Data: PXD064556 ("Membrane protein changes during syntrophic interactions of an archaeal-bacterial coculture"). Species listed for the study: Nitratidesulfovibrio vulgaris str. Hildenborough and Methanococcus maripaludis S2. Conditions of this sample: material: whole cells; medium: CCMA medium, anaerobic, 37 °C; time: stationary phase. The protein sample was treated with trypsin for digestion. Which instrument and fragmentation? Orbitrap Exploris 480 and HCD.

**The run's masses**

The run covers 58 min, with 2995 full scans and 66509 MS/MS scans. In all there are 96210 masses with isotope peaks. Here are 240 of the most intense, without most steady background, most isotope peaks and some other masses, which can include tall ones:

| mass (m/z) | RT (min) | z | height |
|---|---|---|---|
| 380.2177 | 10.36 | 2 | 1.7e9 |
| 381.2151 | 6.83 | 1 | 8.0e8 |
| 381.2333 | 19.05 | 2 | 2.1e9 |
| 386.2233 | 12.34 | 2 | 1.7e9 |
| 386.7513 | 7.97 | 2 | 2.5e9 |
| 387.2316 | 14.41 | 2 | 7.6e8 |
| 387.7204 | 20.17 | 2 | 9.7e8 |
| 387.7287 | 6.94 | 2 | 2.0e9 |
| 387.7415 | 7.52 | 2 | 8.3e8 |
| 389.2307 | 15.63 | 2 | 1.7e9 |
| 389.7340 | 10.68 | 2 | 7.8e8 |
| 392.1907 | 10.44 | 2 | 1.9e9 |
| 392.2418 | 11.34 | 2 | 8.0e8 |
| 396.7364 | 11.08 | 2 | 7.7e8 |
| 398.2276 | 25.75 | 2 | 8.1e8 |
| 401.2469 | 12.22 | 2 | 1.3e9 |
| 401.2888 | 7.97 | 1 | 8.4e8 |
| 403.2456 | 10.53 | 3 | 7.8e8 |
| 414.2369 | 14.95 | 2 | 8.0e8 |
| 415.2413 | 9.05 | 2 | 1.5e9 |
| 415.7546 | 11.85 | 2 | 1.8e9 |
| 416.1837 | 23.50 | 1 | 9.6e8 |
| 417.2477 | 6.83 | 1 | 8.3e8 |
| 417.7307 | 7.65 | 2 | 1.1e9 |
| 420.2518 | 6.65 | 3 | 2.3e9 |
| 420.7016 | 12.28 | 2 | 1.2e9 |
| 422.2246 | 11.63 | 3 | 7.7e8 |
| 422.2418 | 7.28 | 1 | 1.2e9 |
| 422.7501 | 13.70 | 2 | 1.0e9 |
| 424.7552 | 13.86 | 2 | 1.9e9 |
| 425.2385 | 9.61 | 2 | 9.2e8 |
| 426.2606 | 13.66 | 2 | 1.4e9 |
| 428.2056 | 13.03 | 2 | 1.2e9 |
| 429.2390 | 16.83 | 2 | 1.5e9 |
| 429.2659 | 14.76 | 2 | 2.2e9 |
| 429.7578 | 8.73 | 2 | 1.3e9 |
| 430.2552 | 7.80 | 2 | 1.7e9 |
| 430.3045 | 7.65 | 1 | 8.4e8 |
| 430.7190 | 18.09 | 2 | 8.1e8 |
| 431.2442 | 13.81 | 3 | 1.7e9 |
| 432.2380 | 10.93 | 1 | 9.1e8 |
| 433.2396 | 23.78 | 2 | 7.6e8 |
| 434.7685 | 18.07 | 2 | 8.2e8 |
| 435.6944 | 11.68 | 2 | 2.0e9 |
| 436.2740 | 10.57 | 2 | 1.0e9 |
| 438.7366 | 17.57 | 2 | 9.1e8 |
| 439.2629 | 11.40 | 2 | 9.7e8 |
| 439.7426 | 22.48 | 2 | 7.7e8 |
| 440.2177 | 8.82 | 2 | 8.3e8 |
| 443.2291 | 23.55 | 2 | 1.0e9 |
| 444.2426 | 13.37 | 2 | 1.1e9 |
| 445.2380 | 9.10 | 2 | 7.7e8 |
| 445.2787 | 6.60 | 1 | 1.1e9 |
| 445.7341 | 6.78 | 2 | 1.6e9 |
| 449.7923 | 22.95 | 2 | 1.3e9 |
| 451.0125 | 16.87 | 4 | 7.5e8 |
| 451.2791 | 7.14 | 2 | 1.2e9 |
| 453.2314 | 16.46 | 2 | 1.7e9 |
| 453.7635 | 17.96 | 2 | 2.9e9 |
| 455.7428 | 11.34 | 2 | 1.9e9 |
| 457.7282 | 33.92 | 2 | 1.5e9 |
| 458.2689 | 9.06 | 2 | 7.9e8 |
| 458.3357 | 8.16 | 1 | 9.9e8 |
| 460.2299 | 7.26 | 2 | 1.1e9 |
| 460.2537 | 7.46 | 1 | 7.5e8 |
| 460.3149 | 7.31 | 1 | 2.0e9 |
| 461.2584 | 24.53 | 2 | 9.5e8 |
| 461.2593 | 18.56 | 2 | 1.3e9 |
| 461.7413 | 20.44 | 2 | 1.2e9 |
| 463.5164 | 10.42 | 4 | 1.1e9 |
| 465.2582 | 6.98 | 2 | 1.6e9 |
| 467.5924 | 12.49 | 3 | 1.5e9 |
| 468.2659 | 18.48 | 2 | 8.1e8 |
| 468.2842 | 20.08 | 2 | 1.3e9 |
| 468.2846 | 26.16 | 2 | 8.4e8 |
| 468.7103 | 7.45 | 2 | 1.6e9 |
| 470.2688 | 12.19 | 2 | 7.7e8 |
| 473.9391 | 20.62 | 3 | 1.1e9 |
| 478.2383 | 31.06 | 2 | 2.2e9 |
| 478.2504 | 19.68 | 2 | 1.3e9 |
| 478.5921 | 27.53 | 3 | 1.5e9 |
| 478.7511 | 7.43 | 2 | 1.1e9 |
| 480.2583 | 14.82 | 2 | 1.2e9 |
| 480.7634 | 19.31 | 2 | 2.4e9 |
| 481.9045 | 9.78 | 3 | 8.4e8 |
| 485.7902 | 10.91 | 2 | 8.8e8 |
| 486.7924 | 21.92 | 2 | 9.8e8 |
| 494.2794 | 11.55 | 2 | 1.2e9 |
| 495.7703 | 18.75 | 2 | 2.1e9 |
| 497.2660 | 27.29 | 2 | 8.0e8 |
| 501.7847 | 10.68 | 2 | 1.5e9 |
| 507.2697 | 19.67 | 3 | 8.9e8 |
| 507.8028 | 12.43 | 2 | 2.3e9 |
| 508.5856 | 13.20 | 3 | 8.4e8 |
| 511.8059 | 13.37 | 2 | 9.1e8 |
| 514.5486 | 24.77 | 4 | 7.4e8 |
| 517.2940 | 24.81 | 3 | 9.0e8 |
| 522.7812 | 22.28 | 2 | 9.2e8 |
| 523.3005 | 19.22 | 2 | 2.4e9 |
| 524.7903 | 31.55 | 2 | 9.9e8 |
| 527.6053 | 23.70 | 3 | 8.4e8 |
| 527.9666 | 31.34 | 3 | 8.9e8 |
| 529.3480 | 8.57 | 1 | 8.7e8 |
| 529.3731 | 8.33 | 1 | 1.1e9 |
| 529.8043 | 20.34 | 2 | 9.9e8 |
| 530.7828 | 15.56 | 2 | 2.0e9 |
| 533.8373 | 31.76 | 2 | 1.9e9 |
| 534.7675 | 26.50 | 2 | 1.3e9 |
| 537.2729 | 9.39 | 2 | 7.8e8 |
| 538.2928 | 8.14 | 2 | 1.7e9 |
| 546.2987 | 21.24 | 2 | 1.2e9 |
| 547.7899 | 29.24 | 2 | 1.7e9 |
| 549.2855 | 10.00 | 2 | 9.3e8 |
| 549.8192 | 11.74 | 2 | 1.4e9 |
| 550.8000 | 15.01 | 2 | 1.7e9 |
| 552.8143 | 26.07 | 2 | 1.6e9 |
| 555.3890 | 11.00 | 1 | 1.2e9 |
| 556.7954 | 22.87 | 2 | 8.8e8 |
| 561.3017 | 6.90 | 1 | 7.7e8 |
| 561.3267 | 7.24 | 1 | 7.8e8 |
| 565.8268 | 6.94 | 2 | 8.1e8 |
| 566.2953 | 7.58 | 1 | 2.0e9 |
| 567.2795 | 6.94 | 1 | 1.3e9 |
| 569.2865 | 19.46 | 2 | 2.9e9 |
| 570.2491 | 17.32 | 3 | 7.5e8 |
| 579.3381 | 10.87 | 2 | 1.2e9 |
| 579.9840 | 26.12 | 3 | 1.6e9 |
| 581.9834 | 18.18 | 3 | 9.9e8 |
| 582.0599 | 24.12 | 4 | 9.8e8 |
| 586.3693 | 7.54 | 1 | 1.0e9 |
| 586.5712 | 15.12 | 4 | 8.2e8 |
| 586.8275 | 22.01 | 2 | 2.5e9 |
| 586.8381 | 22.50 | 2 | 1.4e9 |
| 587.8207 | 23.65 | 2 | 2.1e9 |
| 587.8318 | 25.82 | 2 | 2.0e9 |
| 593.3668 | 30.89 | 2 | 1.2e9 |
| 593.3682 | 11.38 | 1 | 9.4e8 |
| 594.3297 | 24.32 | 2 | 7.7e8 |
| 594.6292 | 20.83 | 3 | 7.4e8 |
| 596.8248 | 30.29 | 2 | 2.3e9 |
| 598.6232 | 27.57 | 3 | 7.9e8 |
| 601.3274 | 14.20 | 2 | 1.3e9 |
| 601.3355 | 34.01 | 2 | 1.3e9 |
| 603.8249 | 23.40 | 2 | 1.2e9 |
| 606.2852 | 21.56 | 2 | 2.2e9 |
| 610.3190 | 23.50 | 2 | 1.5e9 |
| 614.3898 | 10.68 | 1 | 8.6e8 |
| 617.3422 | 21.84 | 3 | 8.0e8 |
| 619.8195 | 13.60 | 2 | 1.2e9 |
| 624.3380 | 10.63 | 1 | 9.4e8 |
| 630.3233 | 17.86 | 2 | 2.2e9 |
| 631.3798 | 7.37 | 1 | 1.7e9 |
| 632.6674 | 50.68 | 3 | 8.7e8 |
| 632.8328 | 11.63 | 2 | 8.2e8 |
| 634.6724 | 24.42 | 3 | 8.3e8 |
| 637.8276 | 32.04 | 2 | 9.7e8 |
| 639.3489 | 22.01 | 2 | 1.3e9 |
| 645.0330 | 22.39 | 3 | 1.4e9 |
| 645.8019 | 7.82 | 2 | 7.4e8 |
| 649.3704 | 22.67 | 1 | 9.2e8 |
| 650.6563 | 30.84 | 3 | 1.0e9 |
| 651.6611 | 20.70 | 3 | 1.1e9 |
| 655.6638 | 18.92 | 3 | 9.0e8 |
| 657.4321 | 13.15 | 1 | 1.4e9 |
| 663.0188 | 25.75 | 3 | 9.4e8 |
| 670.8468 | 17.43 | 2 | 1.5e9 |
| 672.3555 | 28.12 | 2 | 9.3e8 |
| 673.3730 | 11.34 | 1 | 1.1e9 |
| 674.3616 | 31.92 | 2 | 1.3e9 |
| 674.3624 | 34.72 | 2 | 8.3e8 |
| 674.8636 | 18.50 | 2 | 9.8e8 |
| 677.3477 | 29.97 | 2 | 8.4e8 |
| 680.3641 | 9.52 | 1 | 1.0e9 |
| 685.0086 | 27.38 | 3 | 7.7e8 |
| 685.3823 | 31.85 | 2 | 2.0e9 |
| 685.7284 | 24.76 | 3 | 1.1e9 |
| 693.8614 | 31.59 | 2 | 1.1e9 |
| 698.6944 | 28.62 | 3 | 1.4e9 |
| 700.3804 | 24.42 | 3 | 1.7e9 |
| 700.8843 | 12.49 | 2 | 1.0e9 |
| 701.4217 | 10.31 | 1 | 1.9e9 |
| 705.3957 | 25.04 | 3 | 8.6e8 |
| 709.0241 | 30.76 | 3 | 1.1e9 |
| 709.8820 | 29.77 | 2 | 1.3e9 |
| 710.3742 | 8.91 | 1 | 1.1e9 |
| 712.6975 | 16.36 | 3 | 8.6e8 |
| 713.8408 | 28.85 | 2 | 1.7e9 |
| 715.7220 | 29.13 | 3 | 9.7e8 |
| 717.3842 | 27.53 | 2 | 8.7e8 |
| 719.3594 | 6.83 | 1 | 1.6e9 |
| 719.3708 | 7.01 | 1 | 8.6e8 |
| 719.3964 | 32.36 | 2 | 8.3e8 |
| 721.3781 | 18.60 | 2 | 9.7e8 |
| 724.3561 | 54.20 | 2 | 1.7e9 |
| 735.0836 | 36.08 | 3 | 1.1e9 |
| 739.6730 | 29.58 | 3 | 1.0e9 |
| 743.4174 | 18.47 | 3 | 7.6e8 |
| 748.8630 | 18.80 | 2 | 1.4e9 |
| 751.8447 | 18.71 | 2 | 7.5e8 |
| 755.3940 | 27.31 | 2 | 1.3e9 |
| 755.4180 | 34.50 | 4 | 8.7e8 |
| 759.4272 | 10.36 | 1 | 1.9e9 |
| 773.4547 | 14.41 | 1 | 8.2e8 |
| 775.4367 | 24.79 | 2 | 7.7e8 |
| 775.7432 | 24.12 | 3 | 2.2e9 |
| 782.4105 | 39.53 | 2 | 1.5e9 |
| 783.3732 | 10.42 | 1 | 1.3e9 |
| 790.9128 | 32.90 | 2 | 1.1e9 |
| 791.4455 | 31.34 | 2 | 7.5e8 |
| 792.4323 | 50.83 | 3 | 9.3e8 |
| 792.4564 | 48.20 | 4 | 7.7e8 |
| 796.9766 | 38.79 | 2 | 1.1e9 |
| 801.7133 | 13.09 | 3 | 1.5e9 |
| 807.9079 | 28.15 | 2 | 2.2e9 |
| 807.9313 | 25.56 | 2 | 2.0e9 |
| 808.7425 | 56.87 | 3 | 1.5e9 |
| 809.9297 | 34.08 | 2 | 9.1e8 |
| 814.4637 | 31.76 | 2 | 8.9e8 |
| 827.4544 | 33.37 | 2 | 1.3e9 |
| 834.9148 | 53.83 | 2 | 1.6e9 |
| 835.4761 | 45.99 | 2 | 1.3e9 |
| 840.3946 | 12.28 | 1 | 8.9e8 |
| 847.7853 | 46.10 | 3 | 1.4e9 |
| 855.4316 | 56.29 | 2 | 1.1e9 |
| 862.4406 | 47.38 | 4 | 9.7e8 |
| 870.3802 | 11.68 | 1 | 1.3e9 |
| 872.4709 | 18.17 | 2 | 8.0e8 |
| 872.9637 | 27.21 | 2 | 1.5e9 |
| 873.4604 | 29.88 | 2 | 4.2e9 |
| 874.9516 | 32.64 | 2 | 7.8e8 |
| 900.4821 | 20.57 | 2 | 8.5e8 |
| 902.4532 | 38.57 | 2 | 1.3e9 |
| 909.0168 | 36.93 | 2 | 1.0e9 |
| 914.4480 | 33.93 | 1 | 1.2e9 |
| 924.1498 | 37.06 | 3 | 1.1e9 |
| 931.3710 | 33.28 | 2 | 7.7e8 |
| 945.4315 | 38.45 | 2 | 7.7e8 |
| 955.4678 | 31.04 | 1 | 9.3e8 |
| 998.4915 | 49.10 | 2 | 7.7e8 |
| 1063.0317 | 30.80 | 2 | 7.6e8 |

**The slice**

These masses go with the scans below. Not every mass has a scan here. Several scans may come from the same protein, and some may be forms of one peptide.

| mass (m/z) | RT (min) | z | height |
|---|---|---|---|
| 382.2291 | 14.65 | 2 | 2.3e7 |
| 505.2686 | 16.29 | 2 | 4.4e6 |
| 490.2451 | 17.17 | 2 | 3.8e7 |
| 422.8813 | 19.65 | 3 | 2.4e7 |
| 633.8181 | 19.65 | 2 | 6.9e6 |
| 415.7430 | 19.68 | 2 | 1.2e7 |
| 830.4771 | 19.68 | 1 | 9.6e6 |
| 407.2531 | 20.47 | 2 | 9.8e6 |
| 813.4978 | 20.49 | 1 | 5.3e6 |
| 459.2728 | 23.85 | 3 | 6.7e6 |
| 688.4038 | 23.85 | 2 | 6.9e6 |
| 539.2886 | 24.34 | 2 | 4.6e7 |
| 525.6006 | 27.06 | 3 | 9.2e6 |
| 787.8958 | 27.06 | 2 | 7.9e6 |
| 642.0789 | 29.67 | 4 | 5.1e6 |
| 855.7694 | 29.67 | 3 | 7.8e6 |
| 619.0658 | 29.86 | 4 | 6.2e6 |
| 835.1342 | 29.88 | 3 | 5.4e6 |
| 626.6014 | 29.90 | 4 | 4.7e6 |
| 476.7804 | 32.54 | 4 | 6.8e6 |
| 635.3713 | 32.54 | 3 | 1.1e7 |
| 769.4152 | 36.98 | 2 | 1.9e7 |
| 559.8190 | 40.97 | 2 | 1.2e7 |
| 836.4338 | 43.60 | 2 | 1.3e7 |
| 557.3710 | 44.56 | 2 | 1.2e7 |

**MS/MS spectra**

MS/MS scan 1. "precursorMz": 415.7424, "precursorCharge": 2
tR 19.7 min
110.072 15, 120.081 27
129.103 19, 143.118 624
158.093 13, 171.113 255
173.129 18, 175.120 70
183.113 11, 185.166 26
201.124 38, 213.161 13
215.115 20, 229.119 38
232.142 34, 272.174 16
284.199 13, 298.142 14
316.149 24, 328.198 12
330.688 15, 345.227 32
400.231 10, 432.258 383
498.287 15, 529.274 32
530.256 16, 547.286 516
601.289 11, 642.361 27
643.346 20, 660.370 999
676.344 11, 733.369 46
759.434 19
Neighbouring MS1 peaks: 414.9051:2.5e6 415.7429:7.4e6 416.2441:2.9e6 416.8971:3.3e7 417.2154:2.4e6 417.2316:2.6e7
Candidate: AVLDSLGR
Probability correct: 0.99
Protein: Oxidoreductase, FAD/iron-sulfur cluster-binding domain protein (DVU_3071, Q726N5, Nitratidesulfovibrio vulgaris)
Assigned peaks: 175.120 = y1; 232.142 = y2; 345.227 = y3; 432.258 = y4; 547.286 = y5; 660.370 = y6; 330.688 = y6(2+); 759.434 = y7; 171.113 = b2; 284.199 = b3; 158.093 = y1-NH3; 215.115 = y2-NH3; 328.198 = y3-NH3; 529.274 = y5-H2O; 530.256 = y5-NH3; 642.361 = y6-H2O; 643.346 = y6-NH3; 143.118 = a2; 173.129 = int. SL-CO; 183.113 = int. SL-H2O; 185.166 = int. VL-CO; 201.124 = int. SL; 213.161 = int. VL; 229.119 = int. LD; 298.142 = int. LDS-H2O; 316.149 = int. LDS

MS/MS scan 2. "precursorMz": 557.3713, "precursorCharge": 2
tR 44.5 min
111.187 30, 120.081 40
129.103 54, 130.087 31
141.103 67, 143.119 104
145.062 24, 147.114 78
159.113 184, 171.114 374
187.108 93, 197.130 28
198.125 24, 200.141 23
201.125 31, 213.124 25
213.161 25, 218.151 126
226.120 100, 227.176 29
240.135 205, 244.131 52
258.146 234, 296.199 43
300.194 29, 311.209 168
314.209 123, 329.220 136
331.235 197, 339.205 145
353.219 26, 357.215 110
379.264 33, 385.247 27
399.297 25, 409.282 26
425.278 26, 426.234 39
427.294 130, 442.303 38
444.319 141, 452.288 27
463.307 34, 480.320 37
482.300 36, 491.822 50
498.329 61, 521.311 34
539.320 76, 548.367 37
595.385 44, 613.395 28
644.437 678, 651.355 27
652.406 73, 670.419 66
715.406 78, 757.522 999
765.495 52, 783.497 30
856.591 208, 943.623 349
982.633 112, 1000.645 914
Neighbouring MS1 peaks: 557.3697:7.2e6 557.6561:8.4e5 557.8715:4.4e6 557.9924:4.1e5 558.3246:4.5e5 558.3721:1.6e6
Candidate: IGSVLSLLLAK
Probability correct: 0.99
Protein: Malate dehydrogenase (mdh, Q6LZI3, Methanococcus maripaludis)
Assigned peaks: 147.114 = y1; 218.151 = y2; 331.235 = y3; 444.319 = y4; 644.437 = y6; 757.522 = y7; 379.264 = y7(2+); 856.591 = y8; 943.623 = y9; 1000.645 = y10; 171.114 = b2; 258.146 = b3; 357.215 = b4; 670.419 = b7; 783.497 = b8; 129.103 = y1-H2O; 130.087 = y1-NH3; 200.141 = y2-H2O; 201.125 = y2-NH3; 314.209 = y3-NH3; 427.294 = y4-NH3; 463.307 = y9-H2O(2+); 982.633 = y10-H2O; 491.822 = y10-H2O(2+); 240.135 = b3-H2O; 339.205 = b4-H2O; 452.288 = b5-H2O; 539.320 = b6-H2O; 652.406 = b7-H2O; 765.495 = b8-H2O; 143.119 = a2; 329.220 = a4; 548.367 = parent-H2O(2+); 145.062 = int. GS; 159.113 = int. SV-CO; 187.108 = int. SV; 213.161 = int. VL; 226.120 = int. GSV-H2O; 227.176 = int. LL; 244.131 = int. GSV; 300.194 = int. SVL

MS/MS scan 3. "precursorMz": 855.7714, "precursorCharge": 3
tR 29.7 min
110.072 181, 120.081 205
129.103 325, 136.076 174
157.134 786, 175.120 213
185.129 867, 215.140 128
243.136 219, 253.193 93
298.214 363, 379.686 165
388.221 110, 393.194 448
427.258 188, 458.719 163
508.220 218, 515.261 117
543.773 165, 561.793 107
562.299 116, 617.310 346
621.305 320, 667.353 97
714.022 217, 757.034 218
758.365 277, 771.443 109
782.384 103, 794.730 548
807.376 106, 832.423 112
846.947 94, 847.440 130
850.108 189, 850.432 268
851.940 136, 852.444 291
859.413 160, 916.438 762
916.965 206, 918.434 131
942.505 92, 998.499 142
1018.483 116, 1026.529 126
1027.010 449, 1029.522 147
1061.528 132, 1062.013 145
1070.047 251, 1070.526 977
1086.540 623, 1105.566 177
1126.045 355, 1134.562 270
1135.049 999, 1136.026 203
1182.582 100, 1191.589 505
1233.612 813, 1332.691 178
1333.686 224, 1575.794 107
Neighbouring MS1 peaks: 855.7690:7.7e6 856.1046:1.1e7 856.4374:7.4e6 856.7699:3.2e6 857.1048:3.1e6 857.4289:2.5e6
Candidate: ALIESGYEKNQVFGLGTHLDSMR
Probability correct: 0.99
Protein: Malate dehydrogenase (mdh, Q6LZI3, Methanococcus maripaludis)
Assigned peaks: 175.120 = y1; 393.194 = y3; 508.220 = y4; 621.305 = y5; 758.365 = y6; 379.686 = y6(2+); 859.413 = y7; 916.438 = y8; 458.719 = y8(2+); 1029.522 = y9; 515.261 = y9(2+); 1086.540 = y10; 543.773 = y10(2+); 851.940 = y15(2+); 185.129 = b2; 298.214 = b3; 427.258 = b4; 1105.566 = b10; 1233.612 = b11; 617.310 = b11(2+); 1332.691 = b12; 1182.582 = y21-NH3(2+); 157.134 = a2; 215.140 = int. IE-CO; 243.136 = int. IE; 110.072 = imm. H; 120.081 = imm. F; 136.076 = imm. Y; 1333.686 = b12 M+1

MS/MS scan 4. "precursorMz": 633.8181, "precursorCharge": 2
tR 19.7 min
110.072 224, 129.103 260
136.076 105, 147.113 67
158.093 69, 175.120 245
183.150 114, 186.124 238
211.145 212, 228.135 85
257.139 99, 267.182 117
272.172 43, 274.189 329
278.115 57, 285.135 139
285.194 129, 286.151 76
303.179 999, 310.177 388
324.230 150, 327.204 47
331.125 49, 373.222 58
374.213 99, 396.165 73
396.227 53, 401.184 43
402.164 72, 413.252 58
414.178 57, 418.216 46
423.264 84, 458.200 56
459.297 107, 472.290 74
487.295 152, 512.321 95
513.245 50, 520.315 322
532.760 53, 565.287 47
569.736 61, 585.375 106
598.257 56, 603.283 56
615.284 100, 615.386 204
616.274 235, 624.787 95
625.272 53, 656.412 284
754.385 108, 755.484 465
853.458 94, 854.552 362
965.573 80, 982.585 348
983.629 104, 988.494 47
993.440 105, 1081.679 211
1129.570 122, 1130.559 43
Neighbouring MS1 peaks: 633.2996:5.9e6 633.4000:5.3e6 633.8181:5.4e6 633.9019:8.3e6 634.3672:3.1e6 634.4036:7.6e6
Candidate: HFEVHLDDVR
Probability correct: 0.99
Protein: Malate dehydrogenase (mdh, Q6LZI3, Methanococcus maripaludis)
Assigned peaks: 175.120 = y1; 274.189 = y2; 754.385 = y6; 853.458 = y7; 1129.570 = y9; 565.287 = y9(2+); 285.135 = b2; 414.178 = b3; 513.245 = b4; 993.440 = b8; 158.093 = y1-NH3; 396.165 = b3-H2O; 257.139 = a2; 110.072 = imm. H
Likely also present: GKVQVVAIVTPR, charge 2, m/z 633.90; its peaks: 186.124 = b2; 272.172 = y2; 285.194 = b3; 373.222 = y3; 413.252 = b4; 472.290 = y4; 512.321 = b5; 585.375 = y5; 656.412 = y6; 755.484 = y7; 854.552 = y8; 1081.679 = y10

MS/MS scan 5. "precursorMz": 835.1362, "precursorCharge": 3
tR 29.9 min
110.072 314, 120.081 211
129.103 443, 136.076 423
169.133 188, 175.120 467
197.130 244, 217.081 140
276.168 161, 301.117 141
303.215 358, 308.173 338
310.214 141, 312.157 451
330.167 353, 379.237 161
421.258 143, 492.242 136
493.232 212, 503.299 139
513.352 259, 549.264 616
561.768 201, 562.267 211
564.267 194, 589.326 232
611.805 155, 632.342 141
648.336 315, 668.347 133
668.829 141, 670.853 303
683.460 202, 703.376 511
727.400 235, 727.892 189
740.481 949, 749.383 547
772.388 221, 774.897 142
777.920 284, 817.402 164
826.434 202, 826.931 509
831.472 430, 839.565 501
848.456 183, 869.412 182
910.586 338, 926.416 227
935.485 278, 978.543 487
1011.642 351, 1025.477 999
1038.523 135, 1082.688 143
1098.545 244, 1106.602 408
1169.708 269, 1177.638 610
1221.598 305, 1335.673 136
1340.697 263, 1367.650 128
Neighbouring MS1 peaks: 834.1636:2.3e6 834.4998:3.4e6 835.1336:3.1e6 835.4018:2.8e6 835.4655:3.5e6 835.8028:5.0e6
Candidate: IVGEHGDSMVPVISATAVGGIPIKR
Probability correct: 0.99
Protein: Malate dehydrogenase (mdh, Q6LZI3, Methanococcus maripaludis)
Assigned peaks: 175.120 = y1; 303.215 = y2; 513.352 = y4; 683.460 = y6; 740.481 = y7; 910.586 = y9; 1011.642 = y10; 1169.708 = y12; 926.416 = b9; 1025.477 = b10; 561.768 = b11(2+); 1221.598 = b12; 310.214 = int. PVI; 110.072 = imm. H; 562.267 = b11(2+) M+1

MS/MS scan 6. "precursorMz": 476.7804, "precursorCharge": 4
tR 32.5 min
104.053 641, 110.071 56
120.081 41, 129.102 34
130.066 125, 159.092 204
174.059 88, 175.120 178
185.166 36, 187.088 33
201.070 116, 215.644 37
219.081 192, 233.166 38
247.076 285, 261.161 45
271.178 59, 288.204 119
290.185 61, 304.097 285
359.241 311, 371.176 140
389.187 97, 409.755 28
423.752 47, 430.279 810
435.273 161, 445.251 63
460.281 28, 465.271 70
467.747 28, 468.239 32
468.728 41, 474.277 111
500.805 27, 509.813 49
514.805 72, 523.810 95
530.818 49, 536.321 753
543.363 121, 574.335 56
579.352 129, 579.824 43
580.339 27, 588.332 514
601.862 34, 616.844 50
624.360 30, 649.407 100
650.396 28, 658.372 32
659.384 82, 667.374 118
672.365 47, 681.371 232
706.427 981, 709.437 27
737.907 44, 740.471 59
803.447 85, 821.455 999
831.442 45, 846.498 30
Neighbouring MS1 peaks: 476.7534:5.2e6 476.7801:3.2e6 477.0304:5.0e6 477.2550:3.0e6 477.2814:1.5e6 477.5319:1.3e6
Candidate: DKRPVLHTVEWLAALR
Probability correct: 0.99
Protein: Oxidoreductase, FAD/iron-sulfur cluster-binding domain protein (DVU_3071, Q726N5, Nitratidesulfovibrio vulgaris)
Assigned peaks: 175.120 = y1; 288.204 = y2; 359.241 = y3; 430.279 = y4; 215.644 = y4(2+); 543.363 = y5; 709.437 = b6; 846.498 = b7; 423.752 = b7(2+); 474.277 = b8(2+); 523.810 = b9(2+); 588.332 = b10(2+); 681.371 = b11(2+); 271.178 = y2-NH3; 465.271 = b8-H2O(2+); 514.805 = b9-H2O(2+); 579.824 = b10-NH3(2+); 672.365 = b11-H2O(2+); 110.071 = imm. H; 159.092 = imm. W
Likely also present: MDGLTFLR, charge 2, m/z 476.75; its peaks: 247.076 = b2; 304.097 = b3; 435.273 = y3; 536.321 = y4; 649.407 = y5; 706.427 = y6; 821.455 = y7

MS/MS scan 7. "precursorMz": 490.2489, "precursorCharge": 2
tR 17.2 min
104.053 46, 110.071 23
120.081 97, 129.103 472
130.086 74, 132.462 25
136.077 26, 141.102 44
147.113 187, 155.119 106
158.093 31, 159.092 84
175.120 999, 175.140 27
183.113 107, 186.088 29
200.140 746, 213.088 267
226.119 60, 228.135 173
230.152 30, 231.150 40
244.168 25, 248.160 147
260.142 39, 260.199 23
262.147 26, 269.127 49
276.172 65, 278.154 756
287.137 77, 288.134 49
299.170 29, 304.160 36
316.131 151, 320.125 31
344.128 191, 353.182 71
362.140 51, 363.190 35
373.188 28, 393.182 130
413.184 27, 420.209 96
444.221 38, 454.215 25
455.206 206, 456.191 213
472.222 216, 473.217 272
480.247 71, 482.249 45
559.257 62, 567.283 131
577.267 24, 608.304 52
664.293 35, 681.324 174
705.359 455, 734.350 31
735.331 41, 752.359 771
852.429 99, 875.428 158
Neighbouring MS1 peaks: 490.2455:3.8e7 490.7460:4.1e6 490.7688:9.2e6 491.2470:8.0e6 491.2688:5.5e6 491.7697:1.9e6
Candidate: NIANFGDTK
Probability correct: 0.99
Protein: Malate dehydrogenase (mdh, Q6LZI3, Methanococcus maripaludis)
Assigned peaks: 147.113 = y1; 248.160 = y2; 363.190 = y3; 420.209 = y4; 567.283 = y5; 681.324 = y6; 752.359 = y7; 228.135 = b2; 299.170 = b3; 129.103 = y1-H2O; 130.086 = y1-NH3; 230.152 = y2-H2O; 664.293 = y6-NH3; 734.350 = y7-H2O; 735.331 = y7-NH3; 200.140 = a2; 320.125 = int. FGD; 120.081 = imm. F
Likely also present: KFPQFADK, charge 2, m/z 490.77; its peaks: 276.172 = b2; 480.247 = y4; 608.304 = y5; 705.359 = y6; 852.429 = y7

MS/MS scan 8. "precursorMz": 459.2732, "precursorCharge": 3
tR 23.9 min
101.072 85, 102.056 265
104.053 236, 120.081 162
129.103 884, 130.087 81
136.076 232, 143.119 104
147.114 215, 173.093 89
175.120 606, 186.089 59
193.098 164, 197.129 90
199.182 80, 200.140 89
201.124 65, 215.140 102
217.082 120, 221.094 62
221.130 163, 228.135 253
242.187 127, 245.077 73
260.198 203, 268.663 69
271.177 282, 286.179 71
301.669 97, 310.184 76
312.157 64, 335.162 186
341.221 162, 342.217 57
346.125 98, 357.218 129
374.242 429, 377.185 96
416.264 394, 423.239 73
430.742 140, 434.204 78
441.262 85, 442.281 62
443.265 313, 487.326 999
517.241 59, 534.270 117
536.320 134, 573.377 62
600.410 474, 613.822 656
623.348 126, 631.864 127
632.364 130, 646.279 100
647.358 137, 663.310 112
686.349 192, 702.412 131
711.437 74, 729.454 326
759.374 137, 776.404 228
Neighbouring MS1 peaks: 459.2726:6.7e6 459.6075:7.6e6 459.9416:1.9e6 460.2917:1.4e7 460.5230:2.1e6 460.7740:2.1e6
Candidate: IKGYGQEIINLK
Probability correct: 0.99
Protein: Malate dehydrogenase (mdh, Q6LZI3, Methanococcus maripaludis)
Assigned peaks: 147.114 = y1; 260.198 = y2; 374.242 = y3; 487.326 = y4; 600.410 = y5; 729.454 = y6; 631.864 = y11(2+); 242.187 = b2; 647.358 = b6; 776.404 = b7; 129.103 = y1-H2O; 130.087 = y1-NH3; 357.218 = y3-NH3; 711.437 = y6-H2O; 623.348 = y11-NH3(2+); 759.374 = b7-NH3; 341.221 = int. IIN; 101.072 = imm. Q; 102.056 = imm. E; 136.076 = imm. Y; 632.364 = y11(2+) M+1

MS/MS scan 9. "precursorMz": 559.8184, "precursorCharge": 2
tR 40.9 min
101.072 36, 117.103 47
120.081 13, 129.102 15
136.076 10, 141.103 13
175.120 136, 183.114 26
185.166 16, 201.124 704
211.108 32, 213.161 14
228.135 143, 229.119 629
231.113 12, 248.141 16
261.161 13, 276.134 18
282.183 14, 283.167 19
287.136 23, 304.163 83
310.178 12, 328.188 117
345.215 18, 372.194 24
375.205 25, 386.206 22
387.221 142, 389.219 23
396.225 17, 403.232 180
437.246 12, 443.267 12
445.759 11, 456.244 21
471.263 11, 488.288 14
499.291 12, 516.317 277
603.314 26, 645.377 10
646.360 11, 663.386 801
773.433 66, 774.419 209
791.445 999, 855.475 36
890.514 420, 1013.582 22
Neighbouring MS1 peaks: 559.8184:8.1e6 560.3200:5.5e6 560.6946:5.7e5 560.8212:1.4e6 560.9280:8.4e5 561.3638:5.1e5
Candidate: DLVQFLVER
Probability correct: 0.99
Protein: Oxidoreductase, FAD/iron-sulfur cluster-binding domain protein (DVU_3071, Q726N5, Nitratidesulfovibrio vulgaris)
Assigned peaks: 175.120 = y1; 304.163 = y2; 403.232 = y3; 516.317 = y4; 663.386 = y5; 791.445 = y6; 396.225 = y6(2+); 890.514 = y7; 445.759 = y7(2+); 229.119 = b2; 328.188 = b3; 456.244 = b4; 603.314 = b5; 287.136 = y2-NH3; 386.206 = y3-NH3; 499.291 = y4-NH3; 645.377 = y5-H2O; 646.360 = y5-NH3; 773.433 = y6-H2O; 774.419 = y6-NH3; 387.221 = y6-H2O(2+); 437.246 = y7-NH3(2+); 211.108 = b2-H2O; 310.178 = b3-H2O; 201.124 = a2; 185.166 = int. LV-CO; 213.161 = int. LV; 228.135 = int. VQ; 248.141 = int. QF-CO; 261.161 = int. FL; 276.134 = int. QF; 375.205 = int. VQF; 389.219 = int. QFL; 488.288 = int. LVQF; 101.072 = imm. Q; 120.081 = imm. F

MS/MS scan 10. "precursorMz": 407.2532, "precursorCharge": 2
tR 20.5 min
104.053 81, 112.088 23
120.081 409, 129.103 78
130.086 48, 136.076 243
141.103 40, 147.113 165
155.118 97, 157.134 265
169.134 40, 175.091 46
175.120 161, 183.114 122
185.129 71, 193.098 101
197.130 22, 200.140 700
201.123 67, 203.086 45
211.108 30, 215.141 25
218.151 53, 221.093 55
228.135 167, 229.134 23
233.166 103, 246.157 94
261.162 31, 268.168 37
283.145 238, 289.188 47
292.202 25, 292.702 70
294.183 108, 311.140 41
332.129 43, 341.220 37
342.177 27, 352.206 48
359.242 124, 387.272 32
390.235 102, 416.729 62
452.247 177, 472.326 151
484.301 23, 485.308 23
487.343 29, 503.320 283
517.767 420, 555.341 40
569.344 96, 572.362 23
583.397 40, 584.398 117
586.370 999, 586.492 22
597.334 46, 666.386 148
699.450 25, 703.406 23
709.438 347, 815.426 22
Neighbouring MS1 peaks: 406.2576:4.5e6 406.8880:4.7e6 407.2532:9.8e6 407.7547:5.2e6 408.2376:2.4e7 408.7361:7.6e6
Candidate: NINLIAR
Probability correct: 0.99
Protein: Malate dehydrogenase (mdh, Q6LZI3, Methanococcus maripaludis)
Assigned peaks: 175.120 = y1; 246.157 = y2; 359.242 = y3; 472.326 = y4; 586.370 = y5; 699.450 = y6; 228.135 = b2; 342.177 = b3; 229.134 = y2-NH3; 569.344 = y5-NH3; 211.108 = b2-NH3; 200.140 = a2; 341.220 = int. INL; 112.088 = imm. R-NH3

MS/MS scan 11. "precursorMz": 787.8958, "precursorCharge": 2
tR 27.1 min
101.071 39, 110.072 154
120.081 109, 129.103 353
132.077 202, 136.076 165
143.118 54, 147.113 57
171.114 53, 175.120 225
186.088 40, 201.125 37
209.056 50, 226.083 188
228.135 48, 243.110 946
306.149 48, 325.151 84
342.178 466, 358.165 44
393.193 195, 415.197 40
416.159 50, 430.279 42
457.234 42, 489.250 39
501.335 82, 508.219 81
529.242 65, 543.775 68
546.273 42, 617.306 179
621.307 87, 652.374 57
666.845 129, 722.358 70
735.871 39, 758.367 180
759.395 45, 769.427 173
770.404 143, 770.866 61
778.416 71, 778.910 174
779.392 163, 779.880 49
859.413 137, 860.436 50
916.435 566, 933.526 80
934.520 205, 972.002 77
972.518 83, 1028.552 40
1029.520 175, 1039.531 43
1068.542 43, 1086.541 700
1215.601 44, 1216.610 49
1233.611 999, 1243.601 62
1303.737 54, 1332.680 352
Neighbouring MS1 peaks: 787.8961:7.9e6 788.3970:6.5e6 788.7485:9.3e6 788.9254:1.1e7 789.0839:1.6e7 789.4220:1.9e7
Against scan 3, the neutral mass is about 990.52 Da lighter. Shared peaks include that scan's y4, y5, y6, y7, y8, y9, y10 and y10(2+). Moved by the same mass: scan 3's b12 to 342.178 (b3 here).
Candidate: NQVFGLGTHLDSMR
Probability correct: 0.99
Protein: Malate dehydrogenase (mdh, Q6LZI3, Methanococcus maripaludis)
Assigned peaks: 175.120 = y1; 393.193 = y3; 508.219 = y4; 621.307 = y5; 758.367 = y6; 859.413 = y7; 916.435 = y8; 1029.520 = y9; 1086.541 = y10; 543.775 = y10(2+); 1233.611 = y11; 617.306 = y11(2+); 1332.680 = y12; 666.845 = y12(2+); 243.110 = b2; 342.178 = b3; 489.250 = b4; 546.273 = b5; 1215.601 = y11-H2O; 722.358 = y13-NH3(2+); 226.083 = b2-NH3; 325.151 = b3-NH3; 529.242 = b5-NH3; 143.118 = int. GL-CO; 171.114 = int. GL; 228.135 = int. QV; 101.071 = imm. Q; 110.072 = imm. H; 120.081 = imm. F; 1216.610 = y11-H2O M+1

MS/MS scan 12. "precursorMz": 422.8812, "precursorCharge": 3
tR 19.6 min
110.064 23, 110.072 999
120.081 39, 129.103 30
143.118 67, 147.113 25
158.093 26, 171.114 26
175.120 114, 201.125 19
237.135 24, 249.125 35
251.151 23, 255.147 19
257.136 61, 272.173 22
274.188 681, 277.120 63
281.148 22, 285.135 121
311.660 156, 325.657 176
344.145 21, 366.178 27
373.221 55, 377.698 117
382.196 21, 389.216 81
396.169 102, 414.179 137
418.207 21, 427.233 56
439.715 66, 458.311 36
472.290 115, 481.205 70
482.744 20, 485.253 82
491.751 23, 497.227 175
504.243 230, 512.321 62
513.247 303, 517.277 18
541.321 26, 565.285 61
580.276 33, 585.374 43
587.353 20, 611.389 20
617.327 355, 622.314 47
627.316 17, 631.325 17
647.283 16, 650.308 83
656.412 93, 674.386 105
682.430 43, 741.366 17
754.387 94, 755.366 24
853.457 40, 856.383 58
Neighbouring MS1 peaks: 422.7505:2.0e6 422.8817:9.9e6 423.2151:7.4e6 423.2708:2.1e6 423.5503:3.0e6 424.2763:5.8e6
The same neutral mass as scan 4, at another charge and at about the same time. The peaks in common include that scan's b2, b3, b4, y1, y2, y6, y7 and y9(2+).
Candidate: HFEVHLDDVR
Probability correct: 0.99
Protein: Malate dehydrogenase (mdh, Q6LZI3, Methanococcus maripaludis)
Assigned peaks: 175.120 = y1; 274.188 = y2; 389.216 = y3; 504.243 = y4; 617.327 = y5; 754.387 = y6; 377.698 = y6(2+); 853.457 = y7; 427.233 = y7(2+); 491.751 = y8(2+); 565.285 = y9(2+); 285.135 = b2; 414.179 = b3; 513.247 = b4; 650.308 = b5; 325.657 = b5(2+); 382.196 = b6(2+); 439.715 = b7(2+); 497.227 = b8(2+); 158.093 = y1-NH3; 482.744 = y8-H2O(2+); 396.169 = b3-H2O; 485.253 = a4; 622.314 = a5; 237.135 = int. VH; 249.125 = int. FE-CO; 251.151 = int. HL; 277.120 = int. FE; 344.145 = int. LDD; 366.178 = int. EVH; 481.205 = int. HLDD; 110.072 = imm. H; 120.081 = imm. F
Likely also present: GKVQVVAIVTPR, charge 3, m/z 422.94; its peaks: 272.173 = y2; 373.221 = y3; 472.290 = y4; 512.321 = b5; 585.374 = y5; 611.389 = b6; 656.412 = y6; 682.430 = b7

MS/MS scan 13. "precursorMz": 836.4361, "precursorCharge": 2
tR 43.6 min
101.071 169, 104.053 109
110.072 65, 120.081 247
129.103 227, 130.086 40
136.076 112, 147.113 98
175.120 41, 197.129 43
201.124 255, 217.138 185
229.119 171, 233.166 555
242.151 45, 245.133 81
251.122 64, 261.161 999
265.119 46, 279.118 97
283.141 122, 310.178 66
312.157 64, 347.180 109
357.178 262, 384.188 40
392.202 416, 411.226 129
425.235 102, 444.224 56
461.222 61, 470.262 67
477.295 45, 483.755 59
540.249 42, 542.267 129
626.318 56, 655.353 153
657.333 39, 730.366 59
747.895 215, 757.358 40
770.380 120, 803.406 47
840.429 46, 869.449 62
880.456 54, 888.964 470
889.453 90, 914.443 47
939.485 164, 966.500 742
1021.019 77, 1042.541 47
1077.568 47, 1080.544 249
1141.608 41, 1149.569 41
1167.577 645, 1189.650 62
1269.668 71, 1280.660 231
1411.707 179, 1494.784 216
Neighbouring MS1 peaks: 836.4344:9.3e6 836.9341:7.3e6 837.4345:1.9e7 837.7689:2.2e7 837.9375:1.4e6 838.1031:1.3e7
Candidate: IFMISNPVDLMTYK
Probability correct: 0.99
Protein: Malate dehydrogenase (mdh, Q6LZI3, Methanococcus maripaludis)
Assigned peaks: 147.113 = y1; 310.178 = y2; 411.226 = y3; 542.267 = y4; 655.353 = y5; 770.380 = y6; 869.449 = y7; 966.500 = y8; 483.755 = y8(2+); 1080.544 = y9; 1167.577 = y10; 1280.660 = y11; 1411.707 = y12; 261.161 = b2; 392.202 = b3; 129.103 = y1-H2O; 130.086 = y1-NH3; 1149.569 = y10-H2O; 233.166 = a2; 197.129 = int. PV; 201.124 = int. IS; 217.138 = int. MI-CO; 245.133 = int. MI; 251.122 = int. FM-CO; 265.119 = int. TY; 279.118 = int. FM; 312.157 = int. PVD; 657.333 = int. PVDLMT; 104.053 = imm. M; 120.081 = imm. F; 136.076 = imm. Y
Likely also present: DLQIYTPGQPQGAVKNFIDFMK, charge 3, m/z 837.43; its peaks: 229.119 = b2; 357.178 = b3; 470.262 = b4; 540.249 = y4; 914.443 = y7; 1042.541 = y8; 1141.608 = y9; 1269.668 = y11; 1494.784 = y13

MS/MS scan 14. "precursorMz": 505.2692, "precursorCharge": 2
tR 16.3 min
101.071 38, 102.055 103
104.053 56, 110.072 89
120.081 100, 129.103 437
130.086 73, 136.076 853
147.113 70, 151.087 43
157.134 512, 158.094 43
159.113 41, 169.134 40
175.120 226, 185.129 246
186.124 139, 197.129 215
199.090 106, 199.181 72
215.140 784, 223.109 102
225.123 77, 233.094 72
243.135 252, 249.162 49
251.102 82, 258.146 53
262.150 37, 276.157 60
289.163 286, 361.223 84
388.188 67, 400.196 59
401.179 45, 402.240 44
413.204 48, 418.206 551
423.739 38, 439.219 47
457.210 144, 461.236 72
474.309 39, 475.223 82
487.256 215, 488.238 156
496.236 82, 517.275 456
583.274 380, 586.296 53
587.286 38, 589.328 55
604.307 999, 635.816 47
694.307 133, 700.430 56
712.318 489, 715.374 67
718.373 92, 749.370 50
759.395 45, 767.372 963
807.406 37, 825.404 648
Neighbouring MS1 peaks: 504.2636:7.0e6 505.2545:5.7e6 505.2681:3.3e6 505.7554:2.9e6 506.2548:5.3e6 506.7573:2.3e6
Candidate: ALIESGYEK
Probability correct: 0.99
Protein: Malate dehydrogenase (mdh, Q6LZI3, Methanococcus maripaludis)
Assigned peaks: 147.113 = y1; 276.157 = y2; 439.219 = y3; 496.236 = y4; 583.274 = y5; 712.318 = y6; 825.404 = y7; 413.204 = y7(2+); 185.129 = b2; 129.103 = y1-H2O; 130.086 = y1-NH3; 258.146 = y2-H2O; 694.307 = y6-H2O; 461.236 = y8-NH3(2+); 157.134 = a2; 102.055 = imm. E; 136.076 = imm. Y

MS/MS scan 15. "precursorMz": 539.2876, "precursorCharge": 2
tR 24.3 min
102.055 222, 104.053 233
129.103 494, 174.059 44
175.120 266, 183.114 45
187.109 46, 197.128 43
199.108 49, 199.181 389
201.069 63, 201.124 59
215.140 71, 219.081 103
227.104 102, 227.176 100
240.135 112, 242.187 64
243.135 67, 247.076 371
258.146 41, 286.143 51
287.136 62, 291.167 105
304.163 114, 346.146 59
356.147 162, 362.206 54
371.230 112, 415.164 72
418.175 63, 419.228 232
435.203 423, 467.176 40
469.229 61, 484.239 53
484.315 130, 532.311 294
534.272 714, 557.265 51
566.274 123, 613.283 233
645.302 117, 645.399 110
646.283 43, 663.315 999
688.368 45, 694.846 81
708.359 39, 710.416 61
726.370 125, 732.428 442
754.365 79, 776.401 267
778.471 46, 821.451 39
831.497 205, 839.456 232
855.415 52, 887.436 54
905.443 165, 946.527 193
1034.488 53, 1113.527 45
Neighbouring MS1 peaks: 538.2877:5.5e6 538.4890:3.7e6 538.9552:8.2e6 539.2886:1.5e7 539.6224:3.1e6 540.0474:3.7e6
Candidate: MDVSIIGASGK
Probability correct: 0.99
Protein: Malate dehydrogenase (mdh, Q6LZI3, Methanococcus maripaludis)
Assigned peaks: 291.167 = y3; 362.206 = y4; 419.228 = y5; 532.311 = y6; 645.399 = y7; 732.428 = y8; 831.497 = y9; 946.527 = y10; 247.076 = b2; 346.146 = b3; 129.103 = y1-H2O; 187.109 = y2-NH3; 258.146 = y6-NH3(2+); 415.164 = b4-H2O; 219.081 = a2; 371.230 = int. SIIG; 104.053 = imm. M
Likely also present: IIKEPEEIEVMER, charge 3, m/z 538.95; its peaks: 175.120 = y1; 227.176 = b2; 304.163 = y2; 435.203 = y3; 484.315 = b4; 534.272 = y4; 663.315 = y5; 710.416 = b6; 776.401 = y6; 839.456 = b7; 905.443 = y7; 1034.488 = y8

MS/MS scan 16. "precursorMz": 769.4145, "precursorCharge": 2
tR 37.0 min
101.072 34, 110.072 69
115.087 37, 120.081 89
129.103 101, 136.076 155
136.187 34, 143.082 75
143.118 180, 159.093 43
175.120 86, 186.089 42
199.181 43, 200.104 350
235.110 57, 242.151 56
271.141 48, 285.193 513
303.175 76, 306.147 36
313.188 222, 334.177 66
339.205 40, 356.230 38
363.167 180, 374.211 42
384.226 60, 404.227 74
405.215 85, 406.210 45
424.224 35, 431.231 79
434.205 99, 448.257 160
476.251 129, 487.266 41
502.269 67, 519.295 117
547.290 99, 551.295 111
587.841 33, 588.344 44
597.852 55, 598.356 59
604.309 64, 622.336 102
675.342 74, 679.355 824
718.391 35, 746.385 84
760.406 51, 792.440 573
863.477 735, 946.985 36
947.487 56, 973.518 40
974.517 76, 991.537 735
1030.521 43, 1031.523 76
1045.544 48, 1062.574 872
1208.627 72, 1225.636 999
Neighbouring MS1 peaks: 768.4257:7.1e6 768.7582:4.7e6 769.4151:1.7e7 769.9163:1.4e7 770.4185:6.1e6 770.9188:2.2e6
Candidate: AAGIYAQALGAFTGAR
Probability correct: 0.99
Protein: Oxidoreductase, FAD/iron-sulfur cluster-binding domain protein (DVU_3071, Q726N5, Nitratidesulfovibrio vulgaris)
Assigned peaks: 175.120 = y1; 303.175 = y3; 404.227 = y4; 551.295 = y5; 622.336 = y6; 679.355 = y7; 792.440 = y8; 863.477 = y9; 991.537 = y10; 1062.574 = y11; 1225.636 = y12; 143.082 = b2; 200.104 = b3; 313.188 = b4; 476.251 = b5; 547.290 = b6; 675.342 = b7; 746.385 = b8; 973.518 = y10-H2O; 974.517 = y10-NH3; 487.266 = y10-H2O(2+); 1045.544 = y11-NH3; 115.087 = a2; 285.193 = a4; 448.257 = a5; 519.295 = a6; 718.391 = a8; 760.406 = parent-H2O(2+); 235.110 = int. YA; 242.151 = int. AGI; 271.141 = int. AQA; 306.147 = int. FTG; 334.177 = int. GIY; 363.167 = int. YAQ; 384.226 = int. AQAL; 405.215 = int. AGIY; 434.205 = int. YAQA; 101.072 = imm. Q; 120.081 = imm. F; 136.076 = imm. Y

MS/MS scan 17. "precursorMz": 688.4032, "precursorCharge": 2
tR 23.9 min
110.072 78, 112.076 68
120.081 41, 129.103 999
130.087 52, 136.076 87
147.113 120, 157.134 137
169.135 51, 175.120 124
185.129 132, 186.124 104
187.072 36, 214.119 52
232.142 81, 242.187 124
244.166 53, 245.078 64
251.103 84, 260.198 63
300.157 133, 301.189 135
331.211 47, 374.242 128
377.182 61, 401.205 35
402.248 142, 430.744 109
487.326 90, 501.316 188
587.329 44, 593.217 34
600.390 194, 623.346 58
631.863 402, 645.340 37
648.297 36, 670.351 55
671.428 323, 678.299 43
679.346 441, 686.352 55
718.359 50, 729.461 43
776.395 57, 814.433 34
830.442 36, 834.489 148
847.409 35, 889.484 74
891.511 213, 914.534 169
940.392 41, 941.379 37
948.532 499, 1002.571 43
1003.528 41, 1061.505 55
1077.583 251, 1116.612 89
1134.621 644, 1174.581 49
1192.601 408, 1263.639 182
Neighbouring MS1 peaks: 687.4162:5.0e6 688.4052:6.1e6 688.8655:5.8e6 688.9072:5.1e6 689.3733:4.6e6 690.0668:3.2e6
Same neutral mass as scan 8, at another charge and at about the same time. Shared peaks include that scan's b2, b7, y1, y2, y3, y4, y6 and y11(2+).
Candidate: IKGYGQEIINLK
Probability correct: 0.99
Protein: Malate dehydrogenase (mdh, Q6LZI3, Methanococcus maripaludis)
Assigned peaks: 147.113 = y1; 260.198 = y2; 374.242 = y3; 487.326 = y4; 729.461 = y6; 914.534 = y8; 1134.621 = y10; 631.863 = y11(2+); 242.187 = b2; 776.395 = b7; 889.484 = b8; 1002.571 = b9; 1116.612 = b10; 129.103 = y1-H2O; 130.087 = y1-NH3; 623.346 = y11-NH3(2+); 136.076 = imm. Y
Likely also present: IADEGGYAVVAVGR, charge 2, m/z 688.87; its peaks: 175.120 = y1; 185.129 = b2; 232.142 = y2; 300.157 = b3; 331.211 = y3; 402.248 = y4; 501.316 = y5; 600.390 = y6; 671.428 = y7; 834.489 = y8; 891.511 = y9; 948.532 = y10; 1192.601 = y12; 1263.639 = y13

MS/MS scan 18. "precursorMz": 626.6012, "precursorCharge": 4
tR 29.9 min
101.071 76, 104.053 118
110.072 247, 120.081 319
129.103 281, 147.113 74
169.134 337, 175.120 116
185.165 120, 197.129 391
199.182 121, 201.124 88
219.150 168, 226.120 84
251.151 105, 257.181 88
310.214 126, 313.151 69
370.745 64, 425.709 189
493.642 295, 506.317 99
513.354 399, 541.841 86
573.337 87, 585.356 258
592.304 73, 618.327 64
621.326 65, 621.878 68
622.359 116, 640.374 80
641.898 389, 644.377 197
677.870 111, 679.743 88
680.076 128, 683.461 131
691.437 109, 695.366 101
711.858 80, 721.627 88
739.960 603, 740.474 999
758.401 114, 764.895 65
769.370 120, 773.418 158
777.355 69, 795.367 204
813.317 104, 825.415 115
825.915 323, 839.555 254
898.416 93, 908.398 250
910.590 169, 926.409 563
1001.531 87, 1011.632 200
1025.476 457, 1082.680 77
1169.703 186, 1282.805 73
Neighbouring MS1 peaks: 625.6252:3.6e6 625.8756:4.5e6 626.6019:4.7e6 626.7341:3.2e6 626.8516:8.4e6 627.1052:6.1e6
Same neutral mass as scan 5, in a different charge state and at about the same time. Recurring here: that scan's b10, y1, y4, y6, y7, y9, y10 and y12.
Candidate: IVGEHGDSMVPVISATAVGGIPIKR
Probability correct: 0.99
Protein: Malate dehydrogenase (mdh, Q6LZI3, Methanococcus maripaludis)
Assigned peaks: 175.120 = y1; 513.354 = y4; 257.181 = y4(2+); 683.461 = y6; 740.474 = y7; 370.745 = y7(2+); 839.555 = y8; 910.590 = y9; 1011.632 = y10; 506.317 = y10(2+); 1082.680 = y11; 541.841 = y11(2+); 1169.703 = y12; 585.356 = y12(2+); 641.898 = y13(2+); 691.437 = y14(2+); 739.960 = y15(2+); 493.642 = y15(3+); 795.367 = b8; 926.409 = b9; 1025.476 = b10; 777.355 = b8-H2O; 908.398 = b9-H2O; 185.165 = a2; 898.416 = a9; 169.134 = int. VP-CO; 197.129 = int. VP; 201.124 = int. IS; 310.214 = int. PVI; 104.053 = imm. M; 110.072 = imm. H
Likely also present: VFDKDRVALVMDHFTPQKDIEAAQQVK, charge 5, m/z 626.53; its peaks: 147.113 = y1; 573.337 = y5; 644.377 = y6; 773.418 = y7; 1001.531 = y9

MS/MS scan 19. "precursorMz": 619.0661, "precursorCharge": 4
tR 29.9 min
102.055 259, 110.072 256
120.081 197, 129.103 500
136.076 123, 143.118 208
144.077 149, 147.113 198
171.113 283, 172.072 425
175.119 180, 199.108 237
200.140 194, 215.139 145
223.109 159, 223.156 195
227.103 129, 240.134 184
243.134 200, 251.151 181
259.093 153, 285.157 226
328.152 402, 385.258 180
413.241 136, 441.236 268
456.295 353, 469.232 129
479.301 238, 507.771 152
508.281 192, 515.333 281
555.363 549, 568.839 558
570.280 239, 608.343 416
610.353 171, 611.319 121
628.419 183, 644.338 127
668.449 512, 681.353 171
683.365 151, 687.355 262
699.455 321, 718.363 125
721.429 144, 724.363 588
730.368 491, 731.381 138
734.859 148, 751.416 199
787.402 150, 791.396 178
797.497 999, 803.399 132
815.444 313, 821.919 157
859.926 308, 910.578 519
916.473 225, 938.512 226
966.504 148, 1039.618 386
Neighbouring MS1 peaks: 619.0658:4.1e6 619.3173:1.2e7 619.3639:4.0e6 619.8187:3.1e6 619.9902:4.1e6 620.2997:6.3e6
Candidate: NGIEEVIHIKMEDDEIEGFKK
Probability correct: 0.99
Protein: Malate dehydrogenase (mdh, Q6LZI3, Methanococcus maripaludis)
Assigned peaks: 147.113 = y1; 479.301 = y4; 608.343 = y5; 721.429 = y6; 734.859 = y12(2+); 791.396 = y13(2+); 859.926 = y14(2+); 916.473 = y15(2+); 611.319 = y15(3+); 644.338 = y16(3+); 687.355 = y17(3+); 730.368 = y18(3+); 172.072 = b2; 285.157 = b3; 129.103 = y1-H2O; 144.077 = a2; 102.055 = imm. E; 110.072 = imm. H; 120.081 = imm. F

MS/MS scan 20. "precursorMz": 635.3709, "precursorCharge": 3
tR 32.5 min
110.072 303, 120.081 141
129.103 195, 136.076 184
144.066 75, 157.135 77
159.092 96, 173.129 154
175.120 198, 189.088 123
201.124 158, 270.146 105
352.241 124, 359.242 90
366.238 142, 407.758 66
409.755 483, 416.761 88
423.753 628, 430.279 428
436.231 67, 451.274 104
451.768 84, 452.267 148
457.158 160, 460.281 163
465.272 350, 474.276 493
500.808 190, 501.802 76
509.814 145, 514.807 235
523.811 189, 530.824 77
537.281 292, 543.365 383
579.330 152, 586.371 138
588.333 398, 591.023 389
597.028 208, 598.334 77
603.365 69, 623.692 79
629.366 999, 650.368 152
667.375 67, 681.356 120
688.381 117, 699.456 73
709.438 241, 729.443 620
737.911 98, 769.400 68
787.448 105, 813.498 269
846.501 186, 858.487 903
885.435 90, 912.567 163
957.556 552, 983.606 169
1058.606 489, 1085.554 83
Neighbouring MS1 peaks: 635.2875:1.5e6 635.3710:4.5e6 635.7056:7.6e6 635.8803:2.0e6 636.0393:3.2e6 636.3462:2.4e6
Same neutral mass as scan 6, in a different charge state and at about the same time. The peaks in common include that scan's b7(2+), b8(2+), b9(2+), b10(2+), y1, y3, y4 and y5.
Candidate: DKRPVLHTVEWLAALR
Probability correct: 0.99
Protein: Oxidoreductase, FAD/iron-sulfur cluster-binding domain protein (DVU_3071, Q726N5, Nitratidesulfovibrio vulgaris)
Assigned peaks: 175.120 = y1; 359.242 = y3; 430.279 = y4; 543.365 = y5; 729.443 = y6; 858.487 = y7; 957.556 = y8; 1058.606 = y9; 598.334 = y10(2+); 597.028 = y15(3+); 709.438 = b6; 846.501 = b7; 423.753 = b7(2+); 474.276 = b8(2+); 523.811 = b9(2+); 588.333 = b10(2+); 737.911 = b12(2+); 579.330 = b5-NH3; 465.272 = b8-H2O(2+); 514.807 = b9-H2O(2+); 629.366 = parent-H2O(3+); 173.129 = int. TV-CO; 201.124 = int. TV; 110.072 = imm. H; 159.092 = imm. W

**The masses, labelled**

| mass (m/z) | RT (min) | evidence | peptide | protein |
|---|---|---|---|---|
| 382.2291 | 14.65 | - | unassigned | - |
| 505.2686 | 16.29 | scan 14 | ALIESGYEK | mdh |
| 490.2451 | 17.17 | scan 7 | NIANFGDTK | mdh |
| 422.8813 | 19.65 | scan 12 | HFEVHLDDVR | mdh |
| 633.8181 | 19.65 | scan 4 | HFEVHLDDVR | mdh |
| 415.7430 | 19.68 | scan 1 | AVLDSLGR | Oxidoreductase, FAD/iron-sulfur cluster-binding domain protein (Q726N5) |
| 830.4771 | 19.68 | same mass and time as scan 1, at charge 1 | AVLDSLGR | Oxidoreductase, FAD/iron-sulfur cluster-binding domain protein (Q726N5) |
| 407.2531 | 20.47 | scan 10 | NINLIAR | mdh |
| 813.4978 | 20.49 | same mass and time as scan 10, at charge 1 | NINLIAR | mdh |
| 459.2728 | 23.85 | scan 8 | IKGYGQEIINLK | mdh |
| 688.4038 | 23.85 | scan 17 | IKGYGQEIINLK | mdh |
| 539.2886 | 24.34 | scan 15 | MDVSIIGASGK | mdh |
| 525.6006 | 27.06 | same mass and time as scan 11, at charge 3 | NQVFGLGTHLDSMR | mdh |
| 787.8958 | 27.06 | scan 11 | NQVFGLGTHLDSMR | mdh |
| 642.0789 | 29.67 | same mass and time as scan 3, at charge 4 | ALIESGYEKNQVFGLGTHLDSMR | mdh |
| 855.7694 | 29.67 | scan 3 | ALIESGYEKNQVFGLGTHLDSMR | mdh |
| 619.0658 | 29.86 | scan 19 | NGIEEVIHIKMEDDEIEGFKK | mdh |
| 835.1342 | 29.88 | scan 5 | IVGEHGDSMVPVISATAVGGIPIKR | mdh |
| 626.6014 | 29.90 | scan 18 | IVGEHGDSMVPVISATAVGGIPIKR | mdh |
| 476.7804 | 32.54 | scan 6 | DKRPVLHTVEWLAALR | Oxidoreductase, FAD/iron-sulfur cluster-binding domain protein (Q726N5) |
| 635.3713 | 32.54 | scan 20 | DKRPVLHTVEWLAALR | Oxidoreductase, FAD/iron-sulfur cluster-binding domain protein (Q726N5) |
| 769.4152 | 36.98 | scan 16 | AAGIYAQALGAFTGAR | Oxidoreductase, FAD/iron-sulfur cluster-binding domain protein (Q726N5) |
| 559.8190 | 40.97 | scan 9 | DLVQFLVER | Oxidoreductase, FAD/iron-sulfur cluster-binding domain protein (Q726N5) |
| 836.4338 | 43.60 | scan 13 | IFMISNPVDLMTYK | mdh |
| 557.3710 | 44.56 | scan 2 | IGSVLSLLLAK | mdh |

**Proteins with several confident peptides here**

- Scans 1, 6, 9, 16 and 20: 4 peptides of Oxidoreductase, FAD/iron-sulfur cluster-binding domain protein (DVU_3071, Q726N5, Nitratidesulfovibrio vulgaris). These scans cover residues 1021-1029, 1059-1074, 1140-1155 and 1167-1174 of its 1187 residues.
- Scans 2, 3, 4, 5, 7, 8, 10, 11, 12, 13, 14, 15, 17, 18 and 19: 12 peptides of Malate dehydrogenase (mdh, Q6LZI3, Methanococcus maripaludis). These scans cover residues 1-22, 28-34, 109-154, 162-171, 174-198, 214-225 and 279-299 of its 314 residues.